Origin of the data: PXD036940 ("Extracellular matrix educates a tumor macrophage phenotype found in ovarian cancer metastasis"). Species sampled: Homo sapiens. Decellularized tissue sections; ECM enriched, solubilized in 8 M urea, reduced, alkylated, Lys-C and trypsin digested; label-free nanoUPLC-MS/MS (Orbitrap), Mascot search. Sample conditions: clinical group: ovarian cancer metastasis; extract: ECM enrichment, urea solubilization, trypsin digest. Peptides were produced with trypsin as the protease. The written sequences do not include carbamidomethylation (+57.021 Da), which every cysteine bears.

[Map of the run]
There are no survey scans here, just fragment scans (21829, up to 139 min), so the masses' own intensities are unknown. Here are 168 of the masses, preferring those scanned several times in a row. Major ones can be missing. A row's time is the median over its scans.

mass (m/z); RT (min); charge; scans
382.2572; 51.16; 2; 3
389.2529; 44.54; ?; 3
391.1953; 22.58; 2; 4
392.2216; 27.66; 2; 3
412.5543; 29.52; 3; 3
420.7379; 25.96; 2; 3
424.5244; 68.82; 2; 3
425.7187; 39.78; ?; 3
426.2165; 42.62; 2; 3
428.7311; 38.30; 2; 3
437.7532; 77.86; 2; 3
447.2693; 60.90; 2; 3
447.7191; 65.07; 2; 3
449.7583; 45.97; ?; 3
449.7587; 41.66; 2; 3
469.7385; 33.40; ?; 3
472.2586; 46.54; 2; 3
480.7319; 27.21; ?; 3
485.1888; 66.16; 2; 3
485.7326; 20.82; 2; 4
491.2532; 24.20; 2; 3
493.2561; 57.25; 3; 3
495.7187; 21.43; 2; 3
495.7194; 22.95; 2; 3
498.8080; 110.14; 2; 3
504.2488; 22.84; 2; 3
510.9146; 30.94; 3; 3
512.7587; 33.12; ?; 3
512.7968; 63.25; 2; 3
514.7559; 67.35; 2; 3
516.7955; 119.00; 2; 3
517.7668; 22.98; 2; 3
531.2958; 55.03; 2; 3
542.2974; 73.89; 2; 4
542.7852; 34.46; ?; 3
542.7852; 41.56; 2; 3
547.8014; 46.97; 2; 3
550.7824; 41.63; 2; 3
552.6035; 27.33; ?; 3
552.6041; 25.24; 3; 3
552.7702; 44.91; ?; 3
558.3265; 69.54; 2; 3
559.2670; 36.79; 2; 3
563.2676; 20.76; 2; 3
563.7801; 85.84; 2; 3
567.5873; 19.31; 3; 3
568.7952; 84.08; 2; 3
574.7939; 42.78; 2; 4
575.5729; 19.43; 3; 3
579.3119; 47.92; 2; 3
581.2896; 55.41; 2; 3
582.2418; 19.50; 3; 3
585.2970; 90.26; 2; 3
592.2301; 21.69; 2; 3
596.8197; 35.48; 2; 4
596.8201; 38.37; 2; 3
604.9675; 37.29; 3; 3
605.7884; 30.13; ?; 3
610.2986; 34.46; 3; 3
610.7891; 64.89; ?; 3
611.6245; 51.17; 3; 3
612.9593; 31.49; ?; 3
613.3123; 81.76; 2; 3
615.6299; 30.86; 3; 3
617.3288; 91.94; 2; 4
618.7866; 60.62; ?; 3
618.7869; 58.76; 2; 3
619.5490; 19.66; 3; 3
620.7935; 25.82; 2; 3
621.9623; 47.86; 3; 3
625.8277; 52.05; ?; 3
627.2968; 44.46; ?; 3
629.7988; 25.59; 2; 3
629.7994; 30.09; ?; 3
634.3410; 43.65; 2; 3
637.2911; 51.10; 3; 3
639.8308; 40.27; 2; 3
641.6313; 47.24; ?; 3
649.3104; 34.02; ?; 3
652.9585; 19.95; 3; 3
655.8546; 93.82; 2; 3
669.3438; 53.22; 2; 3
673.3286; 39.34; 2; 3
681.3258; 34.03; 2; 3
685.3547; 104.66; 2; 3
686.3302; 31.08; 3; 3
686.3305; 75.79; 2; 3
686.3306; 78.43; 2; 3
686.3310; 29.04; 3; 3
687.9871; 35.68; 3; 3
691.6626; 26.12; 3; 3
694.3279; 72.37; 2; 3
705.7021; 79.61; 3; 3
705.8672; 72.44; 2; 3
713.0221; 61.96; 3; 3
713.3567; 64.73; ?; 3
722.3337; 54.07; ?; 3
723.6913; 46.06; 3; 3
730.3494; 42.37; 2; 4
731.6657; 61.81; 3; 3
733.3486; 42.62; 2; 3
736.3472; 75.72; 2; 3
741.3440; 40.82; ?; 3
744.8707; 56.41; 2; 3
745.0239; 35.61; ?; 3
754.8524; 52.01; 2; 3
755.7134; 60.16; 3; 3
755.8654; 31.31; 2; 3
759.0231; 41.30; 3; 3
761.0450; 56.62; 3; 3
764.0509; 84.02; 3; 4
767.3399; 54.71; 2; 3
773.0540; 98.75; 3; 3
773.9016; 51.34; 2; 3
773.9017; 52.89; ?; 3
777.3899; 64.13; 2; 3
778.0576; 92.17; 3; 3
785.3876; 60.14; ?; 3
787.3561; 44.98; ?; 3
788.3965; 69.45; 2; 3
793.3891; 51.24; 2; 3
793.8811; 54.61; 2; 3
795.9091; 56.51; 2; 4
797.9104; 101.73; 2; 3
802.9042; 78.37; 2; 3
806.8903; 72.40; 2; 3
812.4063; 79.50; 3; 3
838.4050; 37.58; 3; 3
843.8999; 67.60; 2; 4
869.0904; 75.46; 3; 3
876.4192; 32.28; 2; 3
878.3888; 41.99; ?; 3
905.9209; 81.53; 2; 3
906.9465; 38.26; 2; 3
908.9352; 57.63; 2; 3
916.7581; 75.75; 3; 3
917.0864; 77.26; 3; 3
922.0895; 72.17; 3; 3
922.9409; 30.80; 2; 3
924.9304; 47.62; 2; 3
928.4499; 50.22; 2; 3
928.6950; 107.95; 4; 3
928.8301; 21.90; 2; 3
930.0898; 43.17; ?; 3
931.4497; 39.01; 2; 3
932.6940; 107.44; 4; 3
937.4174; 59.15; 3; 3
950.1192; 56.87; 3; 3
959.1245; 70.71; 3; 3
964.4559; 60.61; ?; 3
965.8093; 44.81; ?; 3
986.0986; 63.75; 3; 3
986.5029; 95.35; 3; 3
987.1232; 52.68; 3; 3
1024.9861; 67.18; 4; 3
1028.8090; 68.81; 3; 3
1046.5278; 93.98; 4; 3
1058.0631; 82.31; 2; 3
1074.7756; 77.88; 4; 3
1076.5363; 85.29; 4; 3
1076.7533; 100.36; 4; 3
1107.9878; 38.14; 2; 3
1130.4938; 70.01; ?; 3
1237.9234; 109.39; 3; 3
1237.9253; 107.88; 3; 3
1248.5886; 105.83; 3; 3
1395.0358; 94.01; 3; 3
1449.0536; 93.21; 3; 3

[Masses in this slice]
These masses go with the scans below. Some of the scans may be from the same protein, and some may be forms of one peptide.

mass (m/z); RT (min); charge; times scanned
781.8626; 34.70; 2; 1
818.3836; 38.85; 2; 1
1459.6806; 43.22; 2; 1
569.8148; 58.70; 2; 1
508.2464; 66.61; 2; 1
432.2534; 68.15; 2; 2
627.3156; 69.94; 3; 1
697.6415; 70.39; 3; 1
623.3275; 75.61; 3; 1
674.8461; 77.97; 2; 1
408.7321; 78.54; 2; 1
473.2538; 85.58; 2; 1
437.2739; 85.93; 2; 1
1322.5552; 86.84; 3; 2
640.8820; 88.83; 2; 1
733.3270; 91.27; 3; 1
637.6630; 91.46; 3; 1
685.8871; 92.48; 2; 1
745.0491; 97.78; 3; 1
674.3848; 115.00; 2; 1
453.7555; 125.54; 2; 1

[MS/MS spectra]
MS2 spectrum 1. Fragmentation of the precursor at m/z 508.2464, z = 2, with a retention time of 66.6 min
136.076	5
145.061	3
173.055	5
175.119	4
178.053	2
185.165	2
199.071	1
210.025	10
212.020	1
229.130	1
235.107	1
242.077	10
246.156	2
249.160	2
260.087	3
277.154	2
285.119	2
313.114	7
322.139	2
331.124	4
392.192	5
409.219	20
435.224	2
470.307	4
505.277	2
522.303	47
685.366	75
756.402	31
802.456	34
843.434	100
Ranking:
1) (carb)-ESAYLYAR (90%)
Source protein: Mimecan (OGN, P20774)
Fragment annotation:
136.076	5	immonium Y
145.061	3	a1+
173.055	5	b1+
175.119	4	y1+
178.053	2	?
185.165	2	?
199.071	1	?
210.025	10	?
212.020	1	?
229.130	1	y2-NH3+
235.107	1	internal AY
242.077	10	b2-H2O+
246.156	2	y2+
249.160	2	internal YL-CO
260.087	3	b2+
277.154	2	internal YL
285.119	2	?
313.114	7	b3-H2O+
322.139	2	internal SAY
331.124	4	b3+
392.192	5	y3-NH3+
409.219	20	y3+
435.224	2	internal SAYL
470.307	4	?
505.277	2	y4-NH3+
522.303	47	y4+
685.366	75	y5+
756.402	31	y6+
802.456	34	?
843.434	100	y7+

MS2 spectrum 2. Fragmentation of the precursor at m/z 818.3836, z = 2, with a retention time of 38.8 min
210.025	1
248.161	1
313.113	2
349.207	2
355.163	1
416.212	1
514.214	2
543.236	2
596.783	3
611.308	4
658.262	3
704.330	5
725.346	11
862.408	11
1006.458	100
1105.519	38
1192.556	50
Ranking:
1) LDGSASVGSHNFDTTK (99%)
Source protein: Collagen alpha-1(VI) chain (COL6A1, P12109)
Fragment annotation:
210.025	1	?
248.161	1	y2+
313.113	2	?
349.207	2	y3+
355.163	1	b4-H2O+
416.212	1	?
514.214	2	?
543.236	2	?
596.783	3	y11++
611.308	4	y5+
658.262	3	?
704.330	5	y14++
725.346	11	y6+
862.408	11	y7+
1006.458	100	y9+
1105.519	38	y10+
1192.556	50	y11+

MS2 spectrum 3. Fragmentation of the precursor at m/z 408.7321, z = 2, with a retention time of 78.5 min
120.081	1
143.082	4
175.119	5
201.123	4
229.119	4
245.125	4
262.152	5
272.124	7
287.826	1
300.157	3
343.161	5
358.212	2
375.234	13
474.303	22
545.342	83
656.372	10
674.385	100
Ranking:
1) (carb)-VEAVLSR (85%)
Source protein: EMILIN-1 (EMILIN1, Q9Y6C2)
Fragment annotation:
120.081	1	?
143.082	4	b1+
175.119	5	y1+
201.123	4	internal LS
229.119	4	?
245.125	4	y2-NH3+
262.152	5	y2+
272.124	7	b2+
287.826	1	?
300.157	3	internal EAV
343.161	5	b3+
358.212	2	y3-NH3+
375.234	13	y3+
474.303	22	y4+
545.342	83	y5+
656.372	10	y6-H2O+
674.385	100	y6+

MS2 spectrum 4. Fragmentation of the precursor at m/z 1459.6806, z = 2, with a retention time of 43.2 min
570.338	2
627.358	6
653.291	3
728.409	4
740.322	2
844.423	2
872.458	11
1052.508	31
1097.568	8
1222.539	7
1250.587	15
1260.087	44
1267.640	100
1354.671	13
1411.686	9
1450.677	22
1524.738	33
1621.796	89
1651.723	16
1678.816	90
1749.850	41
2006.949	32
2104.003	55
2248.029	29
Ranking:
1) GPTGSP(ox)GTSGPP(ox)GSAGPP(ox)GSP(ox)GPQGSTGPQGIR (40%)
Source protein: Collagen alpha-2(V) chain (COL5A2, P05997), if the peptide is right
Fragment annotation:
570.338	2	y5+
627.358	6	y6+
653.291	3	b8-H2O+
728.409	4	y7+
740.322	2	b9-H2O+
844.423	2	?
872.458	11	y9+
1052.508	31	y23++
1097.568	8	y11+
1222.539	7	b15-H2O+
1250.587	15	?
1260.087	44	y28++
1267.640	100	y13+
1354.671	13	y14+
1411.686	9	y15+
1450.677	22	precursor-H2O++
1524.738	33	y16+
1621.796	89	y17+
1651.723	16	b20+
1678.816	90	y18+
1749.850	41	y19+
2006.949	32	y22+
2104.003	55	y23+
2248.029	29	?

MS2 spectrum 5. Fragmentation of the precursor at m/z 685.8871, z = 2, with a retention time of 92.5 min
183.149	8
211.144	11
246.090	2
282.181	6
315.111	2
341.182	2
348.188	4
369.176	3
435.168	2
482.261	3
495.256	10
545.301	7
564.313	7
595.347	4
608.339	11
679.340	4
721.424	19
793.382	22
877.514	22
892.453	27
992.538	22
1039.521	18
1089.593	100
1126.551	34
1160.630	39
Ranking:
1) PLAPDGVLLFSGGK (99%)
Source protein: Basement membrane-specific heparan sulfate proteoglycan core protein (HSPG2, P98160)
Fragment annotation:
183.149	8	a2+
211.144	11	b2+
246.090	2	?
282.181	6	b3+
315.111	2	?
341.182	2	?
348.188	4	y4+
369.176	3	internal PDGV
435.168	2	?
482.261	3	internal PDGVL
495.256	10	y5+
545.301	7	y11++
564.313	7	?
595.347	4	internal PDGVLL
608.339	11	y6+
679.340	4	?
721.424	19	y7+
793.382	22	?
877.514	22	y9+
892.453	27	?
992.538	22	y10+
1039.521	18	?
1089.593	100	y11+
1126.551	34	?
1160.630	39	y12+

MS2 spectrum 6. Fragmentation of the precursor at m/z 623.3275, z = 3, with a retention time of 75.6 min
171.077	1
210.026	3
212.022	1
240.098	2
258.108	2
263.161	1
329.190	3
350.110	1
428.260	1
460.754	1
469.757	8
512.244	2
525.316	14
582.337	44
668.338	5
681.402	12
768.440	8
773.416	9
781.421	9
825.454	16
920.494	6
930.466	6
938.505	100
Ranking:
1) SGLGSQVGLMP(ox)GSVGPVGPR (40%)
Source protein: Collagen alpha-2(V) chain (COL5A2, P05997), if the peptide is right
Fragment annotation:
171.077	1	internal P(ox)G
210.026	3	?
212.022	1	?
240.098	2	internal P(ox)GS-H2O
258.108	2	internal P(ox)GS
263.161	1	y5++
329.190	3	y3+
350.110	1	?
428.260	1	y4+
460.754	1	y10-H2O++
469.757	8	y10++
512.244	2	b6-H2O+
525.316	14	y5+
582.337	44	y6+
668.338	5	b8-H2O+
681.402	12	y7+
768.440	8	y8+
773.416	9	?
781.421	9	b9-H2O+
825.454	16	y9+
920.494	6	y10-H2O+
930.466	6	b10+
938.505	100	y10+

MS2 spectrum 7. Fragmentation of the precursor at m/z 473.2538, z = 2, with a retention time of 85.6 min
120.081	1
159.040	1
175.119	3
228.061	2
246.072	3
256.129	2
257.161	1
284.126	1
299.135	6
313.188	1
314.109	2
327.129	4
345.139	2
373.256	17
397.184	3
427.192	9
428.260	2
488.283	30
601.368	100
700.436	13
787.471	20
Ranking: unidentified

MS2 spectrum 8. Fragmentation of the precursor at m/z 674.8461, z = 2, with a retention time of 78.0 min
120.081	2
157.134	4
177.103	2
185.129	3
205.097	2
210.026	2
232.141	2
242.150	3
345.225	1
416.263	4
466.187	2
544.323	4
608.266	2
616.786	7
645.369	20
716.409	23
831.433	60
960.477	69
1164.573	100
Ranking:
1) ALGFEN(deam)ATQALGR (99%)
Source protein: Galectin-3-binding protein (LGALS3BP, Q08380)
Fragment annotation:
120.081	2	immonium F
157.134	4	a2+
177.103	2	internal GF-CO
185.129	3	b2+
205.097	2	internal GF
210.026	2	?
232.141	2	y2+
242.150	3	b3+
345.225	1	y3+
416.263	4	y4+
466.187	2	?
544.323	4	y5+
608.266	2	?
616.786	7	?
645.369	20	y6+
716.409	23	y7+
831.433	60	y8+
960.477	69	y9+
1164.573	100	y11+

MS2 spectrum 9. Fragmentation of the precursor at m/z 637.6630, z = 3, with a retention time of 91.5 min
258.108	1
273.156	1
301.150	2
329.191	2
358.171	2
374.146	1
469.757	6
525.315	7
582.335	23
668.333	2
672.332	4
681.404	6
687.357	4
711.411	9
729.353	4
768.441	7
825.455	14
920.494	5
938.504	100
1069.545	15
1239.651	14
Ranking:
1) (carb)-SGLGSQVGLMP(ox)GSVGPVGPR (90%)
Source protein: Collagen alpha-2(V) chain (COL5A2, P05997)
Fragment annotation:
258.108	1	internal P(ox)GS
273.156	1	a3+
301.150	2	b3+
329.191	2	y3+
358.171	2	b4+
374.146	1	?
469.757	6	y10++
525.315	7	y5+
582.335	23	y6+
668.333	2	?
672.332	4	b7+
681.404	6	y7+
687.357	4	?
711.411	9	?
729.353	4	b8+
768.441	7	y8+
825.455	14	y9+
920.494	5	y10-H2O+
938.504	100	y10+
1069.545	15	y11+
1239.651	14	y13+

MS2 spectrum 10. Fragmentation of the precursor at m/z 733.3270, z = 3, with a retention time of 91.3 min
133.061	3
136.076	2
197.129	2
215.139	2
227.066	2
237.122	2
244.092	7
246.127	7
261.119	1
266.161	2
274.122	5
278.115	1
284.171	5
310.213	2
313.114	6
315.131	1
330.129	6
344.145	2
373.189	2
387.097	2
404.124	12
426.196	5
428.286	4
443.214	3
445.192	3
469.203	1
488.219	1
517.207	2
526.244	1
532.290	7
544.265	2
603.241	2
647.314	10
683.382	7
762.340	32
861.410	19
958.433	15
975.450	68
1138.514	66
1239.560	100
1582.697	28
Ranking:
1) DQCIVDDITYNVN(deam)DTFHK (99%)
Source protein: Fibronectin (FN1, P02751)
Fragment annotation:
133.061	3	?
136.076	2	immonium Y
197.129	2	internal IT-H2O
215.139	2	internal IT
227.066	2	b2-NH3+
237.122	2	?
244.092	7	b2+
246.127	7	internal CI-CO
261.119	1	?
266.161	2	y2-H2O+
274.122	5	internal CI
278.115	1	internal YN
284.171	5	y2+
310.213	2	?
313.114	6	?
315.131	1	?
330.129	6	internal VDD
344.145	2	internal DDI
373.189	2	internal CIV
387.097	2	b3-NH3+
404.124	12	b3+
426.196	5	?
428.286	4	?
443.214	3	internal IVDD
445.192	3	internal DDIT
469.203	1	?
488.219	1	internal CIVD
517.207	2	b4+
526.244	1	?
532.290	7	y4+
544.265	2	?
603.241	2	?
647.314	10	y5+
683.382	7	?
762.340	32	y6+
861.410	19	y7+
958.433	15	y8-NH3+
975.450	68	y8+
1138.514	66	y9+
1239.560	100	y10+
1582.697	28	y13+

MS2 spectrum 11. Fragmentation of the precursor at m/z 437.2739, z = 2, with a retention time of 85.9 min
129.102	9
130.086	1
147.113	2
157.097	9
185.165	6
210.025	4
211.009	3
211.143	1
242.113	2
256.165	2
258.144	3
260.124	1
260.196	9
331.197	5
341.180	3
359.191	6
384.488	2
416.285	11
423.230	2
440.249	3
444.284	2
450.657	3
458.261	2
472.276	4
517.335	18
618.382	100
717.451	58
Ranking:
1) (carb)-LVTTGVLK (85%)
Source protein: Histone H1.0 (H1-0, P07305)
Fragment annotation:
129.102	9	a1+
130.086	1	y1-NH3+
147.113	2	y1+
157.097	9	b1+
185.165	6	?
210.025	4	?
211.009	3	?
211.143	1	?
242.113	2	internal TTG-H2O
256.165	2	b2+
258.144	3	internal TGV
260.124	1	internal TTG
260.196	9	y2+
331.197	5	?
341.180	3	?
359.191	6	internal VTTG
384.488	2	?
416.285	11	y4+
423.230	2	?
440.249	3	b4-H2O+
444.284	2	?
450.657	3	?
458.261	2	b4+
472.276	4	?
517.335	18	y5+
618.382	100	y6+
717.451	58	y7+

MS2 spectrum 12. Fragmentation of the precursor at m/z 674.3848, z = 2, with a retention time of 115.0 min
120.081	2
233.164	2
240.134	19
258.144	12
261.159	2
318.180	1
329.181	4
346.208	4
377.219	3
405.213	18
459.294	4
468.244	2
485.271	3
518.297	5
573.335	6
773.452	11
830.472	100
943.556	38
Ranking:
1) (carb)-TLFLGVTNLQAK (90%)
Source protein: Collagen alpha-1(XIV) chain (COL14A1, Q05707)
Fragment annotation:
120.081	2	immonium F
233.164	2	internal LF-CO
240.134	19	b2-H2O+
258.144	12	b2+
261.159	2	internal LF
318.180	1	internal FLG
329.181	4	y3-NH3+
346.208	4	y3+
377.219	3	a3+
405.213	18	b3+
459.294	4	y4+
468.244	2	?
485.271	3	?
518.297	5	b4+
573.335	6	y5+
773.452	11	y7+
830.472	100	y8+
943.556	38	y9+

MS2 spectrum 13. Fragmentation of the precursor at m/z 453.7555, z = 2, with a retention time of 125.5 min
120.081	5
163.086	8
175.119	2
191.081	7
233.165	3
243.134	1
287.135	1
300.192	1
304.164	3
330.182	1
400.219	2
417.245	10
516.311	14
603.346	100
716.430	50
Ranking:
1) (carb)-FLSVLER (90%)
Source protein: Epoxide hydrolase 1 (EPHX1, P07099)
Fragment annotation:
120.081	5	immonium F
163.086	8	a1+
175.119	2	y1+
191.081	7	b1+
233.165	3	?
243.134	1	internal LE
287.135	1	y2-NH3+
300.192	1	internal LSV
304.164	3	b2+
330.182	1	?
400.219	2	y3-NH3+
417.245	10	y3+
516.311	14	y4+
603.346	100	b5+
716.430	50	y6+

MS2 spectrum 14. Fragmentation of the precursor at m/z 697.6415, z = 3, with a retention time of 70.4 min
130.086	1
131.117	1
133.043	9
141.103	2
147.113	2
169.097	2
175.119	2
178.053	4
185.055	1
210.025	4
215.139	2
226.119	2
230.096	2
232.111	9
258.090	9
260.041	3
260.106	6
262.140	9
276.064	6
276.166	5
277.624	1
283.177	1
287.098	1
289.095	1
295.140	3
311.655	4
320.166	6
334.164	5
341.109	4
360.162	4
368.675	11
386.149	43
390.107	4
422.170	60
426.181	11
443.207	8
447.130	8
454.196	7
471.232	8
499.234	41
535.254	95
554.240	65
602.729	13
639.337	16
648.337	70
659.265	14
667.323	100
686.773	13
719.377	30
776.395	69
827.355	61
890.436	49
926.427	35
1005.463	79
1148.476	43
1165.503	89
Ranking:
1) PAPCQICVCDNGAILCDK (99%)
Source protein: Collagen alpha-2(V) chain (COL5A2, P05997)
Fragment annotation:
130.086	1	y1-NH3+
131.117	1	?
133.043	9	immonium C(cam)
141.103	2	a2+
147.113	2	y1+
169.097	2	b2+
175.119	2	?
178.053	4	?
185.055	1	?
210.025	4	?
215.139	2	?
226.119	2	?
230.096	2	internal PC-CO
232.111	9	internal CV-CO
258.090	9	internal PC
260.041	3	?
260.106	6	internal CV
262.140	9	y2+
276.064	6	internal CD
276.166	5	?
277.624	1	?
283.177	1	?
287.098	1	internal DNG
289.095	1	internal CQ
295.140	3	?
311.655	4	?
320.166	6	?
334.164	5	?
341.109	4	?
360.162	4	?
368.675	11	?
386.149	43	internal PCQ
390.107	4	internal CDN
422.170	60	y3+
426.181	11	b4+
443.207	8	?
447.130	8	internal CDNG
454.196	7	?
471.232	8	?
499.234	41	internal PCQI
535.254	95	y4+
554.240	65	b5+
602.729	13	?
639.337	16	?
648.337	70	y5+
659.265	14	internal PCQIC
667.323	100	b6+
686.773	13	?
719.377	30	y6+
776.395	69	y7+
827.355	61	b7+
890.436	49	y8+
926.427	35	b8+
1005.463	79	y9+
1148.476	43	y10-NH3+
1165.503	89	y10+

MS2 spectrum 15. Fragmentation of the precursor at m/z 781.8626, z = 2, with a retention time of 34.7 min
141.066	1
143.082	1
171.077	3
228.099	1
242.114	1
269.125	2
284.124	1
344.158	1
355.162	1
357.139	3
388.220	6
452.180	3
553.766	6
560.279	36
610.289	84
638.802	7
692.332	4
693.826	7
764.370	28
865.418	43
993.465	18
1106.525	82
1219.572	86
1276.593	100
Ranking:
1) GTQGP(ox)P(ox)GATGFP(ox)GSAGR (40%)
Source protein: Collagen alpha-2(V) chain (COL5A2, P05997), if the peptide is right
Fragment annotation:
141.066	1	b2-H2O+
143.082	1	internal GP(ox)-CO
171.077	3	internal GP(ox)
228.099	1	?
242.114	1	internal P(ox)GA
269.125	2	b3-H2O+
284.124	1	internal GP(ox)P(ox)
344.158	1	b4+
355.162	1	internal P(ox)P(ox)GA
357.139	3	?
388.220	6	?
452.180	3	?
553.766	6	y12++
560.279	36	y6+
610.289	84	y13++
638.802	7	y14++
692.332	4	?
693.826	7	y15-H2O++
764.370	28	y8+
865.418	43	y9+
993.465	18	?
1106.525	82	y12+
1219.572	86	y13+
1276.593	100	y14+

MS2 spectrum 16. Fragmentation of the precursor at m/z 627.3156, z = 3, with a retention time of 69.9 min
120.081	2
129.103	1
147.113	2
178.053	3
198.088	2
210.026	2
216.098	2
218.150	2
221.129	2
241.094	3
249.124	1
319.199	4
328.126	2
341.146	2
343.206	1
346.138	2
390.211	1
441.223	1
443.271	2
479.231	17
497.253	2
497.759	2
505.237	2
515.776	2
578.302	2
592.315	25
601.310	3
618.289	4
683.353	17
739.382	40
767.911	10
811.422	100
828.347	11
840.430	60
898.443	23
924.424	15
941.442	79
Ranking:
1) (carb)-SQSVRPGADVTFICTAK (90%)
Source protein: Basement membrane-specific heparan sulfate proteoglycan core protein (HSPG2, P98160)
Fragment annotation:
120.081	2	immonium F
129.103	1	y1-H2O+
147.113	2	y1+
178.053	3	?
198.088	2	internal QS-H2O
210.026	2	?
216.098	2	internal QS
218.150	2	y2+
221.129	2	internal TF-CO
241.094	3	b2-H2O+
249.124	1	internal TF
319.199	4	y3+
328.126	2	b3-H2O+
341.146	2	internal PGAD
343.206	1	?
346.138	2	b3+
390.211	1	?
441.223	1	?
443.271	2	?
479.231	17	y4+
497.253	2	?
497.759	2	?
505.237	2	?
515.776	2	?
578.302	2	?
592.315	25	y5+
601.310	3	b5+
618.289	4	?
683.353	17	?
739.382	40	y6+
767.911	10	y14++
811.422	100	y15++
828.347	11	?
840.430	60	y7+
898.443	23	?
924.424	15	b9-NH3+
941.442	79	b9+

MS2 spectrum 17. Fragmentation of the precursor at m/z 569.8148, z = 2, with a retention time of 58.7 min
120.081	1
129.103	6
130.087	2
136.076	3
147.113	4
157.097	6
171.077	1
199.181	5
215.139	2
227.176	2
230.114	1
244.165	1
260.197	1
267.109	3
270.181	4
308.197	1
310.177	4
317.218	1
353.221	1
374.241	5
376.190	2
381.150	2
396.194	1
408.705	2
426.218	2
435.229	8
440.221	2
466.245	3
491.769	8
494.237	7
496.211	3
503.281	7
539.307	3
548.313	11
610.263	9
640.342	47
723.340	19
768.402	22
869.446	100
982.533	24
Ranking:
1) (carb)-LLTQHENIK (85%)
Source protein: Spectrin beta chain, non-erythrocytic 1 (SPTBN1, Q01082)
Fragment annotation:
120.081	1	?
129.103	6	a1+
130.087	2	y1-NH3+
136.076	3	?
147.113	4	y1+
157.097	6	b1+
171.077	1	?
199.181	5	?
215.139	2	internal LT
227.176	2	?
230.114	1	internal TQ
244.165	1	?
260.197	1	y2+
267.109	3	internal HE
270.181	4	b2+
308.197	1	?
310.177	4	?
317.218	1	?
353.221	1	b3-H2O+
374.241	5	y3+
376.190	2	y6-NH3++
381.150	2	internal HEN
396.194	1	?
408.705	2	?
426.218	2	y7-H2O++
435.229	8	y7++
440.221	2	b7++
466.245	3	?
491.769	8	y8++
494.237	7	internal HENI
496.211	3	?
503.281	7	y4+
539.307	3	?
548.313	11	?
610.263	9	?
640.342	47	y5+
723.340	19	?
768.402	22	y6+
869.446	100	y7+
982.533	24	y8+

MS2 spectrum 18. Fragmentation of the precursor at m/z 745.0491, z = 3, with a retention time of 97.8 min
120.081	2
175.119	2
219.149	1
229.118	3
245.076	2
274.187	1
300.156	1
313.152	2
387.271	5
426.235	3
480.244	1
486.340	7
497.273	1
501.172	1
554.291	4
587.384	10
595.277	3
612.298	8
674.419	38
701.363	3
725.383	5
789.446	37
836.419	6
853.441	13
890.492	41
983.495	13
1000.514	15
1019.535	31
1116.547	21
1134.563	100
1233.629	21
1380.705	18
Ranking:
1) LDAPTNLQFVN(deam)ETDSTVLVR (99%)
Source protein: Fibronectin (FN1, P02751)
Fragment annotation:
120.081	2	immonium F
175.119	2	y1+
219.149	1	?
229.118	3	b2+
245.076	2	internal N(deam)E
274.187	1	y2+
300.156	1	b3+
313.152	2	internal PTN
387.271	5	y3+
426.235	3	internal PTNL
480.244	1	b5-H2O+
486.340	7	y4+
497.273	1	?
501.172	1	?
554.291	4	internal PTNLQ
587.384	10	y5+
595.277	3	b6-NH3+
612.298	8	b6+
674.419	38	y6+
701.363	3	internal PTNLQF
725.383	5	b7+
789.446	37	y7+
836.419	6	b8-NH3+
853.441	13	b8+
890.492	41	y8+
983.495	13	?
1000.514	15	b9+
1019.535	31	y9+
1116.547	21	y10-H2O+
1134.563	100	y10+
1233.629	21	y11+
1380.705	18	y12+

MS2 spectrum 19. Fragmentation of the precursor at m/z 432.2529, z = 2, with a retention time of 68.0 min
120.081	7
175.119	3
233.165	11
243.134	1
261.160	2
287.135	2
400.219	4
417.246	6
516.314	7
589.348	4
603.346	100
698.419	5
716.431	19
Compared with scan 13, the neutral mass is about 43.01 Da lighter. Recurring here: scan 13's y1+, y3+, y4+ and y6+. Moved by the same mass: that scan's b2+ to 261.160.
Ranking:
1) FLSVLER (99%)
Source protein: Epoxide hydrolase 1 (EPHX1, P07099)
Fragment annotation:
120.081	7	immonium F
175.119	3	y1+
233.165	11	a2+
243.134	1	internal LE
261.160	2	b2+
287.135	2	y2-NH3+
400.219	4	y3-NH3+
417.246	6	y3+
516.314	7	y4+
589.348	4	?
603.346	100	y5+
698.419	5	y6-H2O+
716.431	19	y6+

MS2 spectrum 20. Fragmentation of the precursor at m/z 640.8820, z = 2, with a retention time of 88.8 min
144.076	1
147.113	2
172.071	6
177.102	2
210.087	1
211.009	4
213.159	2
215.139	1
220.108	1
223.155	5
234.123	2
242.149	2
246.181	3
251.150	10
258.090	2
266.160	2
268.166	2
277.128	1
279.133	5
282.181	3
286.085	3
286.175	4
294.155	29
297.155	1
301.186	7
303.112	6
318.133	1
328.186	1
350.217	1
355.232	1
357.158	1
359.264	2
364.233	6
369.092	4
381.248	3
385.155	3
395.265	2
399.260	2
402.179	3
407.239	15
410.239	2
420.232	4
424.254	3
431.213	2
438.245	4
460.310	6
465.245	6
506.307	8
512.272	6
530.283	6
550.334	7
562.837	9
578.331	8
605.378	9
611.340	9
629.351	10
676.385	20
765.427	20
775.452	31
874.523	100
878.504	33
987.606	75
Ranking:
1) (carb)-LHIVVSETLVK (90%)
Source protein: Collagen alpha-1(XIV) chain (COL14A1, Q05707)
Fragment annotation:
144.076	1	?
147.113	2	y1+
172.071	6	?
177.102	2	?
210.087	1	?
211.009	4	?
213.159	2	internal IV
215.139	1	internal TL
220.108	1	?
223.155	5	internal HI-CO
234.123	2	?
242.149	2	?
246.181	3	y2+
251.150	10	internal HI
258.090	2	?
266.160	2	a2+
268.166	2	?
277.128	1	?
279.133	5	?
282.181	3	?
286.085	3	?
286.175	4	y5-H2O++
294.155	29	b2+
297.155	1	?
301.186	7	?
303.112	6	?
318.133	1	?
328.186	1	?
350.217	1	internal HIV
355.232	1	?
357.158	1	?
359.264	2	y3+
364.233	6	?
369.092	4	?
381.248	3	?
385.155	3	?
395.265	2	?
399.260	2	internal IVVS
402.179	3	?
407.239	15	b3+
410.239	2	?
420.232	4	?
424.254	3	?
431.213	2	internal SETL
438.245	4	?
460.310	6	y4+
465.245	6	?
506.307	8	b4+
512.272	6	?
530.283	6	?
550.334	7	?
562.837	9	y10++
578.331	8	?
605.378	9	b5+
611.340	9	?
629.351	10	?
676.385	20	y6+
765.427	20	?
775.452	31	y7+
874.523	100	y8+
878.504	33	?
987.606	75	y9+

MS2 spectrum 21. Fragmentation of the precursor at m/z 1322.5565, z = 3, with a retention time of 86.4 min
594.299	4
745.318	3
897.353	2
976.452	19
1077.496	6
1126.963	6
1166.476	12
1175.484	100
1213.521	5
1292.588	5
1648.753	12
Ranking: no reliable match

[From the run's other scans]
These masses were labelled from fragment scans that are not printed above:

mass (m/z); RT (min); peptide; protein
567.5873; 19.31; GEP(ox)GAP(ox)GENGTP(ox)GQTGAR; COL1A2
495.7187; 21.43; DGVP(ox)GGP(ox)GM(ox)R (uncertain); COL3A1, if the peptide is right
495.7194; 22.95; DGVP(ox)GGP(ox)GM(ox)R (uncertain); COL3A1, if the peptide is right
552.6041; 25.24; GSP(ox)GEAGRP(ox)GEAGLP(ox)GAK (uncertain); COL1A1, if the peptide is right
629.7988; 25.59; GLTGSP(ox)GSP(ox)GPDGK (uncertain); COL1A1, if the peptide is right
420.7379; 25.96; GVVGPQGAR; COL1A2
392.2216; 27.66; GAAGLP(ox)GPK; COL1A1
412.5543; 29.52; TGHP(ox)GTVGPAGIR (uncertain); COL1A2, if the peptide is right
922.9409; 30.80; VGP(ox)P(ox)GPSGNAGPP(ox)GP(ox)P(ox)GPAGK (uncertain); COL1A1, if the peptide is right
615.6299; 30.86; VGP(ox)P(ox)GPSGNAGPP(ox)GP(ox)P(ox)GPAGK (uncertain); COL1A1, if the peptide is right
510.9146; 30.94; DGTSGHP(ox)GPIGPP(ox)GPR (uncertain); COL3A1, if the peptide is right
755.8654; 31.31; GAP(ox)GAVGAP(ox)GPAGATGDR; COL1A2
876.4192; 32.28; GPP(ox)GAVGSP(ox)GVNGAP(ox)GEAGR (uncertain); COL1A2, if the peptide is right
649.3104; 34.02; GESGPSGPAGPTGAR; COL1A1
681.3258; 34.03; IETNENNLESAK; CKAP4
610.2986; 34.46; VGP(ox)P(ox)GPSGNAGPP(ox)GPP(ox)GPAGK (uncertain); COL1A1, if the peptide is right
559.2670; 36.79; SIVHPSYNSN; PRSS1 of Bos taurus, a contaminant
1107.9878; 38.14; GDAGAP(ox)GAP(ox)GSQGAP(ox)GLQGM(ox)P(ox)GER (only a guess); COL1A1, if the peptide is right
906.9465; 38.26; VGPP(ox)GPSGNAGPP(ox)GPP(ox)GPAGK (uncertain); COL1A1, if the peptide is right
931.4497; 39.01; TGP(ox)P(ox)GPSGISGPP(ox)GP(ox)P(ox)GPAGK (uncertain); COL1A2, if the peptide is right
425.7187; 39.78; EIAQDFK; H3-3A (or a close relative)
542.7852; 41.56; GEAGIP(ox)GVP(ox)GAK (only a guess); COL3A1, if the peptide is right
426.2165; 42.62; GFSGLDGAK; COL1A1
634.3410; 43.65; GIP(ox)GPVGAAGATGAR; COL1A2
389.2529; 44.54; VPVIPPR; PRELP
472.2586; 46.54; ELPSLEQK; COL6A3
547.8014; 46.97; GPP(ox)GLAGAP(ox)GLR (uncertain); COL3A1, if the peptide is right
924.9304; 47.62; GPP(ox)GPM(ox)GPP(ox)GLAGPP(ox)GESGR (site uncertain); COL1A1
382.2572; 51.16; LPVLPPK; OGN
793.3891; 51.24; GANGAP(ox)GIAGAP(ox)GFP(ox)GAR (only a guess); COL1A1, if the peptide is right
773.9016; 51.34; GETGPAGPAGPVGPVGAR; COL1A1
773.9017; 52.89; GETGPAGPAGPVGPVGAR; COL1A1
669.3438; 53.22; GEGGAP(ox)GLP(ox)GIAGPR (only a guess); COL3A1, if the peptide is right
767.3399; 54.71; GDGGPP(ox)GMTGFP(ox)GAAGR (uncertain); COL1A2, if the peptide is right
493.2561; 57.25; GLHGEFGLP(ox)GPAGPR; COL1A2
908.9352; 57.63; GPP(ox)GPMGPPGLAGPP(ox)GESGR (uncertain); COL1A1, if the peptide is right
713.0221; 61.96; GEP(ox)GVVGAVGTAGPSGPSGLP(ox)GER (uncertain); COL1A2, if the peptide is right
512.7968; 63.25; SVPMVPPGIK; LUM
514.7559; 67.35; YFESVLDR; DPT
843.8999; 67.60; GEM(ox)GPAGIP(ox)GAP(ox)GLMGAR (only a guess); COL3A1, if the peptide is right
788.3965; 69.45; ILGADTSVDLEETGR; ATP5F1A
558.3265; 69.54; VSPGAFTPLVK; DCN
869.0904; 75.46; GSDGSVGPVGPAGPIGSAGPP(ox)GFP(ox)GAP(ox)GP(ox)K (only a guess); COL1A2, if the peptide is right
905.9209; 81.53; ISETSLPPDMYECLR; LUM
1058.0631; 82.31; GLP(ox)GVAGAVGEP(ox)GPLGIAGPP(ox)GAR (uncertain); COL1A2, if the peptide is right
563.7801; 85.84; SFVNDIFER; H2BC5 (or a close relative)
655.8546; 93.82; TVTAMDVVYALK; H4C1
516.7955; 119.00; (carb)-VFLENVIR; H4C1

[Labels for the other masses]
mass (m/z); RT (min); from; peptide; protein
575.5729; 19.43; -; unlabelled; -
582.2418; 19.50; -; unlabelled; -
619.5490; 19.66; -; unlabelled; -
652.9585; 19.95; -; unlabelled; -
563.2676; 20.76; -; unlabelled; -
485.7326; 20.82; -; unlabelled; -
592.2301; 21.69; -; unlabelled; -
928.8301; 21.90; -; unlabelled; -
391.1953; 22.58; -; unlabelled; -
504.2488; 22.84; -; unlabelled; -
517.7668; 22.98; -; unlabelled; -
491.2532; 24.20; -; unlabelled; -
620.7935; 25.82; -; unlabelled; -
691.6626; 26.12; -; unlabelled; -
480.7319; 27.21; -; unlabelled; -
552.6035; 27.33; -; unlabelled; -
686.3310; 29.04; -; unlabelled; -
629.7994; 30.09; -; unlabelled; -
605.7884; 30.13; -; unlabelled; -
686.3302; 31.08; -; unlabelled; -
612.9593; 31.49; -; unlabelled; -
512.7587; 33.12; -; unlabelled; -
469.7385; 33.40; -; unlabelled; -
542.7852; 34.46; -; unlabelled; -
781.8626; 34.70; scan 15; GTQGP(ox)P(ox)GATGFP(ox)GSAGR (only a guess); COL5A2, if the peptide is right
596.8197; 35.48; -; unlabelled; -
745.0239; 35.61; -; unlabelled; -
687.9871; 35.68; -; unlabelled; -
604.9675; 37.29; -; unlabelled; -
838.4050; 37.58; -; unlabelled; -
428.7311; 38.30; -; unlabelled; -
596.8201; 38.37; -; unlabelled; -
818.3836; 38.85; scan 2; LDGSASVGSHNFDTTK; COL6A1
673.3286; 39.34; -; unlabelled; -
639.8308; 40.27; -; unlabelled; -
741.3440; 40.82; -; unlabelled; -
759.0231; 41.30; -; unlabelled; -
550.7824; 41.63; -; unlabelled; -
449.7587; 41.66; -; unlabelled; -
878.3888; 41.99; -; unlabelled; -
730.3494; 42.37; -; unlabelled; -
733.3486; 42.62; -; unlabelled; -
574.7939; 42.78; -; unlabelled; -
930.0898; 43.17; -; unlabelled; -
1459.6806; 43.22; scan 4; GPTGSP(ox)GTSGPP(ox)GSAGPP(ox)GSP(ox)GPQGSTGPQGIR (only a guess); COL5A2, if the peptide is right
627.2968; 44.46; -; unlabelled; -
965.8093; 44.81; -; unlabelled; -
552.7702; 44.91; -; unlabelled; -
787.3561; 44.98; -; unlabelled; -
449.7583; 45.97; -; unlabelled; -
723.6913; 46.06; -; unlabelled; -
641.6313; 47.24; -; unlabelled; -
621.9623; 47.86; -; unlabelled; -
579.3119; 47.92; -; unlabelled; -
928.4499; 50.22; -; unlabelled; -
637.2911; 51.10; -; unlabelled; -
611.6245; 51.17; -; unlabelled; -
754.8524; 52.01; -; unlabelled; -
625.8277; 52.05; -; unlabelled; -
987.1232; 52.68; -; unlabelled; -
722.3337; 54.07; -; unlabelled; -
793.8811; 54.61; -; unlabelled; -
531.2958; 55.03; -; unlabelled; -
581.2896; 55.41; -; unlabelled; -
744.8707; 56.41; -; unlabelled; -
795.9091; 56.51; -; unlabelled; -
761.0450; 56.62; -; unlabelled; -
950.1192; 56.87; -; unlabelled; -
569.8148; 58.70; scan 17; (carb)-LLTQHENIK; SPTBN1
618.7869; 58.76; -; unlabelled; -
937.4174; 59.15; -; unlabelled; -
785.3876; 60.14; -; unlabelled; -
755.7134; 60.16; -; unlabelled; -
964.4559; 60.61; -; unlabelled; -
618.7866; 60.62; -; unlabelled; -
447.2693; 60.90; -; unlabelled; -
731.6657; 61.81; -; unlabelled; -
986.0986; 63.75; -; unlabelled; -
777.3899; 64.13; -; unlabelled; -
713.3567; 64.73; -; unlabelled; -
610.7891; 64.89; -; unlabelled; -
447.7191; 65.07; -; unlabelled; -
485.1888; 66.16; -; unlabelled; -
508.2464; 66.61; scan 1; (carb)-ESAYLYAR; OGN
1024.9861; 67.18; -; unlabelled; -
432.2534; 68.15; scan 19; FLSVLER; EPHX1
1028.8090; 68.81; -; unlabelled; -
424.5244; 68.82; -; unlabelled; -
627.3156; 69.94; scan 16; (carb)-SQSVRPGADVTFICTAK; HSPG2
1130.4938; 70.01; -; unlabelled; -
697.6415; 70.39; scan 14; PAPCQICVCDNGAILCDK; COL5A2
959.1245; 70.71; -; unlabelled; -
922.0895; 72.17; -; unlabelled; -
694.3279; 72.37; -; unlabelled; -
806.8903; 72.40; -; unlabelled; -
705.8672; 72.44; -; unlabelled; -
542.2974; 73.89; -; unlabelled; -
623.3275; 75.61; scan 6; SGLGSQVGLMP(ox)GSVGPVGPR (only a guess); COL5A2, if the peptide is right
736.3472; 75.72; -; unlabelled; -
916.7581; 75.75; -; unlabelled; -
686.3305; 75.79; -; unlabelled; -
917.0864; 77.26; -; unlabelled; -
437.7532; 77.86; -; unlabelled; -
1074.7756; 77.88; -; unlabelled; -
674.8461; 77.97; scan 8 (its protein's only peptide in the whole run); ALGFEN(deam)ATQALGR; LGALS3BP (rests on one peptide)
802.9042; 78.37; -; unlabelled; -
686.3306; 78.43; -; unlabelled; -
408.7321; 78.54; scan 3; (carb)-VEAVLSR; EMILIN1
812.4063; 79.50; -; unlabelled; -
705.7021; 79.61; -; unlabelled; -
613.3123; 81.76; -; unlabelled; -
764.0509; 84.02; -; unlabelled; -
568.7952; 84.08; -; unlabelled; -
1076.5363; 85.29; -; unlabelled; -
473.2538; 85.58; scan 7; unlabelled; -
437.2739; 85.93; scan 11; (carb)-LVTTGVLK; H1-0
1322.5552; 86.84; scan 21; unlabelled; -
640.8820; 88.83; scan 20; (carb)-LHIVVSETLVK; COL14A1
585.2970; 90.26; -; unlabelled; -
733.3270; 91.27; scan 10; DQCIVDDITYNVN(deam)DTFHK; FN1
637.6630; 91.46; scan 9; (carb)-SGLGSQVGLMP(ox)GSVGPVGPR; COL5A2
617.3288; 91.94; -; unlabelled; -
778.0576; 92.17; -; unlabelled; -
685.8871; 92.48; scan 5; PLAPDGVLLFSGGK; HSPG2
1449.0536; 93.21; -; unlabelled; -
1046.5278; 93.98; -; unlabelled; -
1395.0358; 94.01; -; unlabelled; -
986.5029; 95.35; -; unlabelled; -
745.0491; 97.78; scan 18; LDAPTNLQFVN(deam)ETDSTVLVR; FN1
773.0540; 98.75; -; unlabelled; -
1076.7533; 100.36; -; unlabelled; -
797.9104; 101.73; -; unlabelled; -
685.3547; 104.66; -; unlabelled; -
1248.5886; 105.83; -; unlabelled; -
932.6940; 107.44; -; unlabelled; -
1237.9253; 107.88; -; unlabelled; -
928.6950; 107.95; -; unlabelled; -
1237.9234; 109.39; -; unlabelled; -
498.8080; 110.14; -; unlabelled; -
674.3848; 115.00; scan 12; (carb)-TLFLGVTNLQAK; COL14A1
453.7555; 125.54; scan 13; (carb)-FLSVLER; EPHX1

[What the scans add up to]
- Scans 5 and 16: 2 peptides of Basement membrane-specific heparan sulfate proteoglycan core protein (HSPG2, P98160). These scans cover residues 1780-1796 and 3959-3972 of its 4391 residues.
- Scans 9 and 14: 2 peptides of Collagen alpha-2(V) chain (COL5A2, P05997). These scans cover residues 56-73 and 202-221 of its 1499 residues. Scans 4, 6 and 15 may belong here too.
- Scans 10 and 18: 2 peptides of Fibronectin (FN1, P02751). These scans cover residues 516-533 and 997-1016 of its 2477 residues.
- Scans 12 and 20: 2 peptides of Collagen alpha-1(XIV) chain (COL14A1, Q05707). These scans cover residues 917-928 and 1360-1370 of its 1796 residues.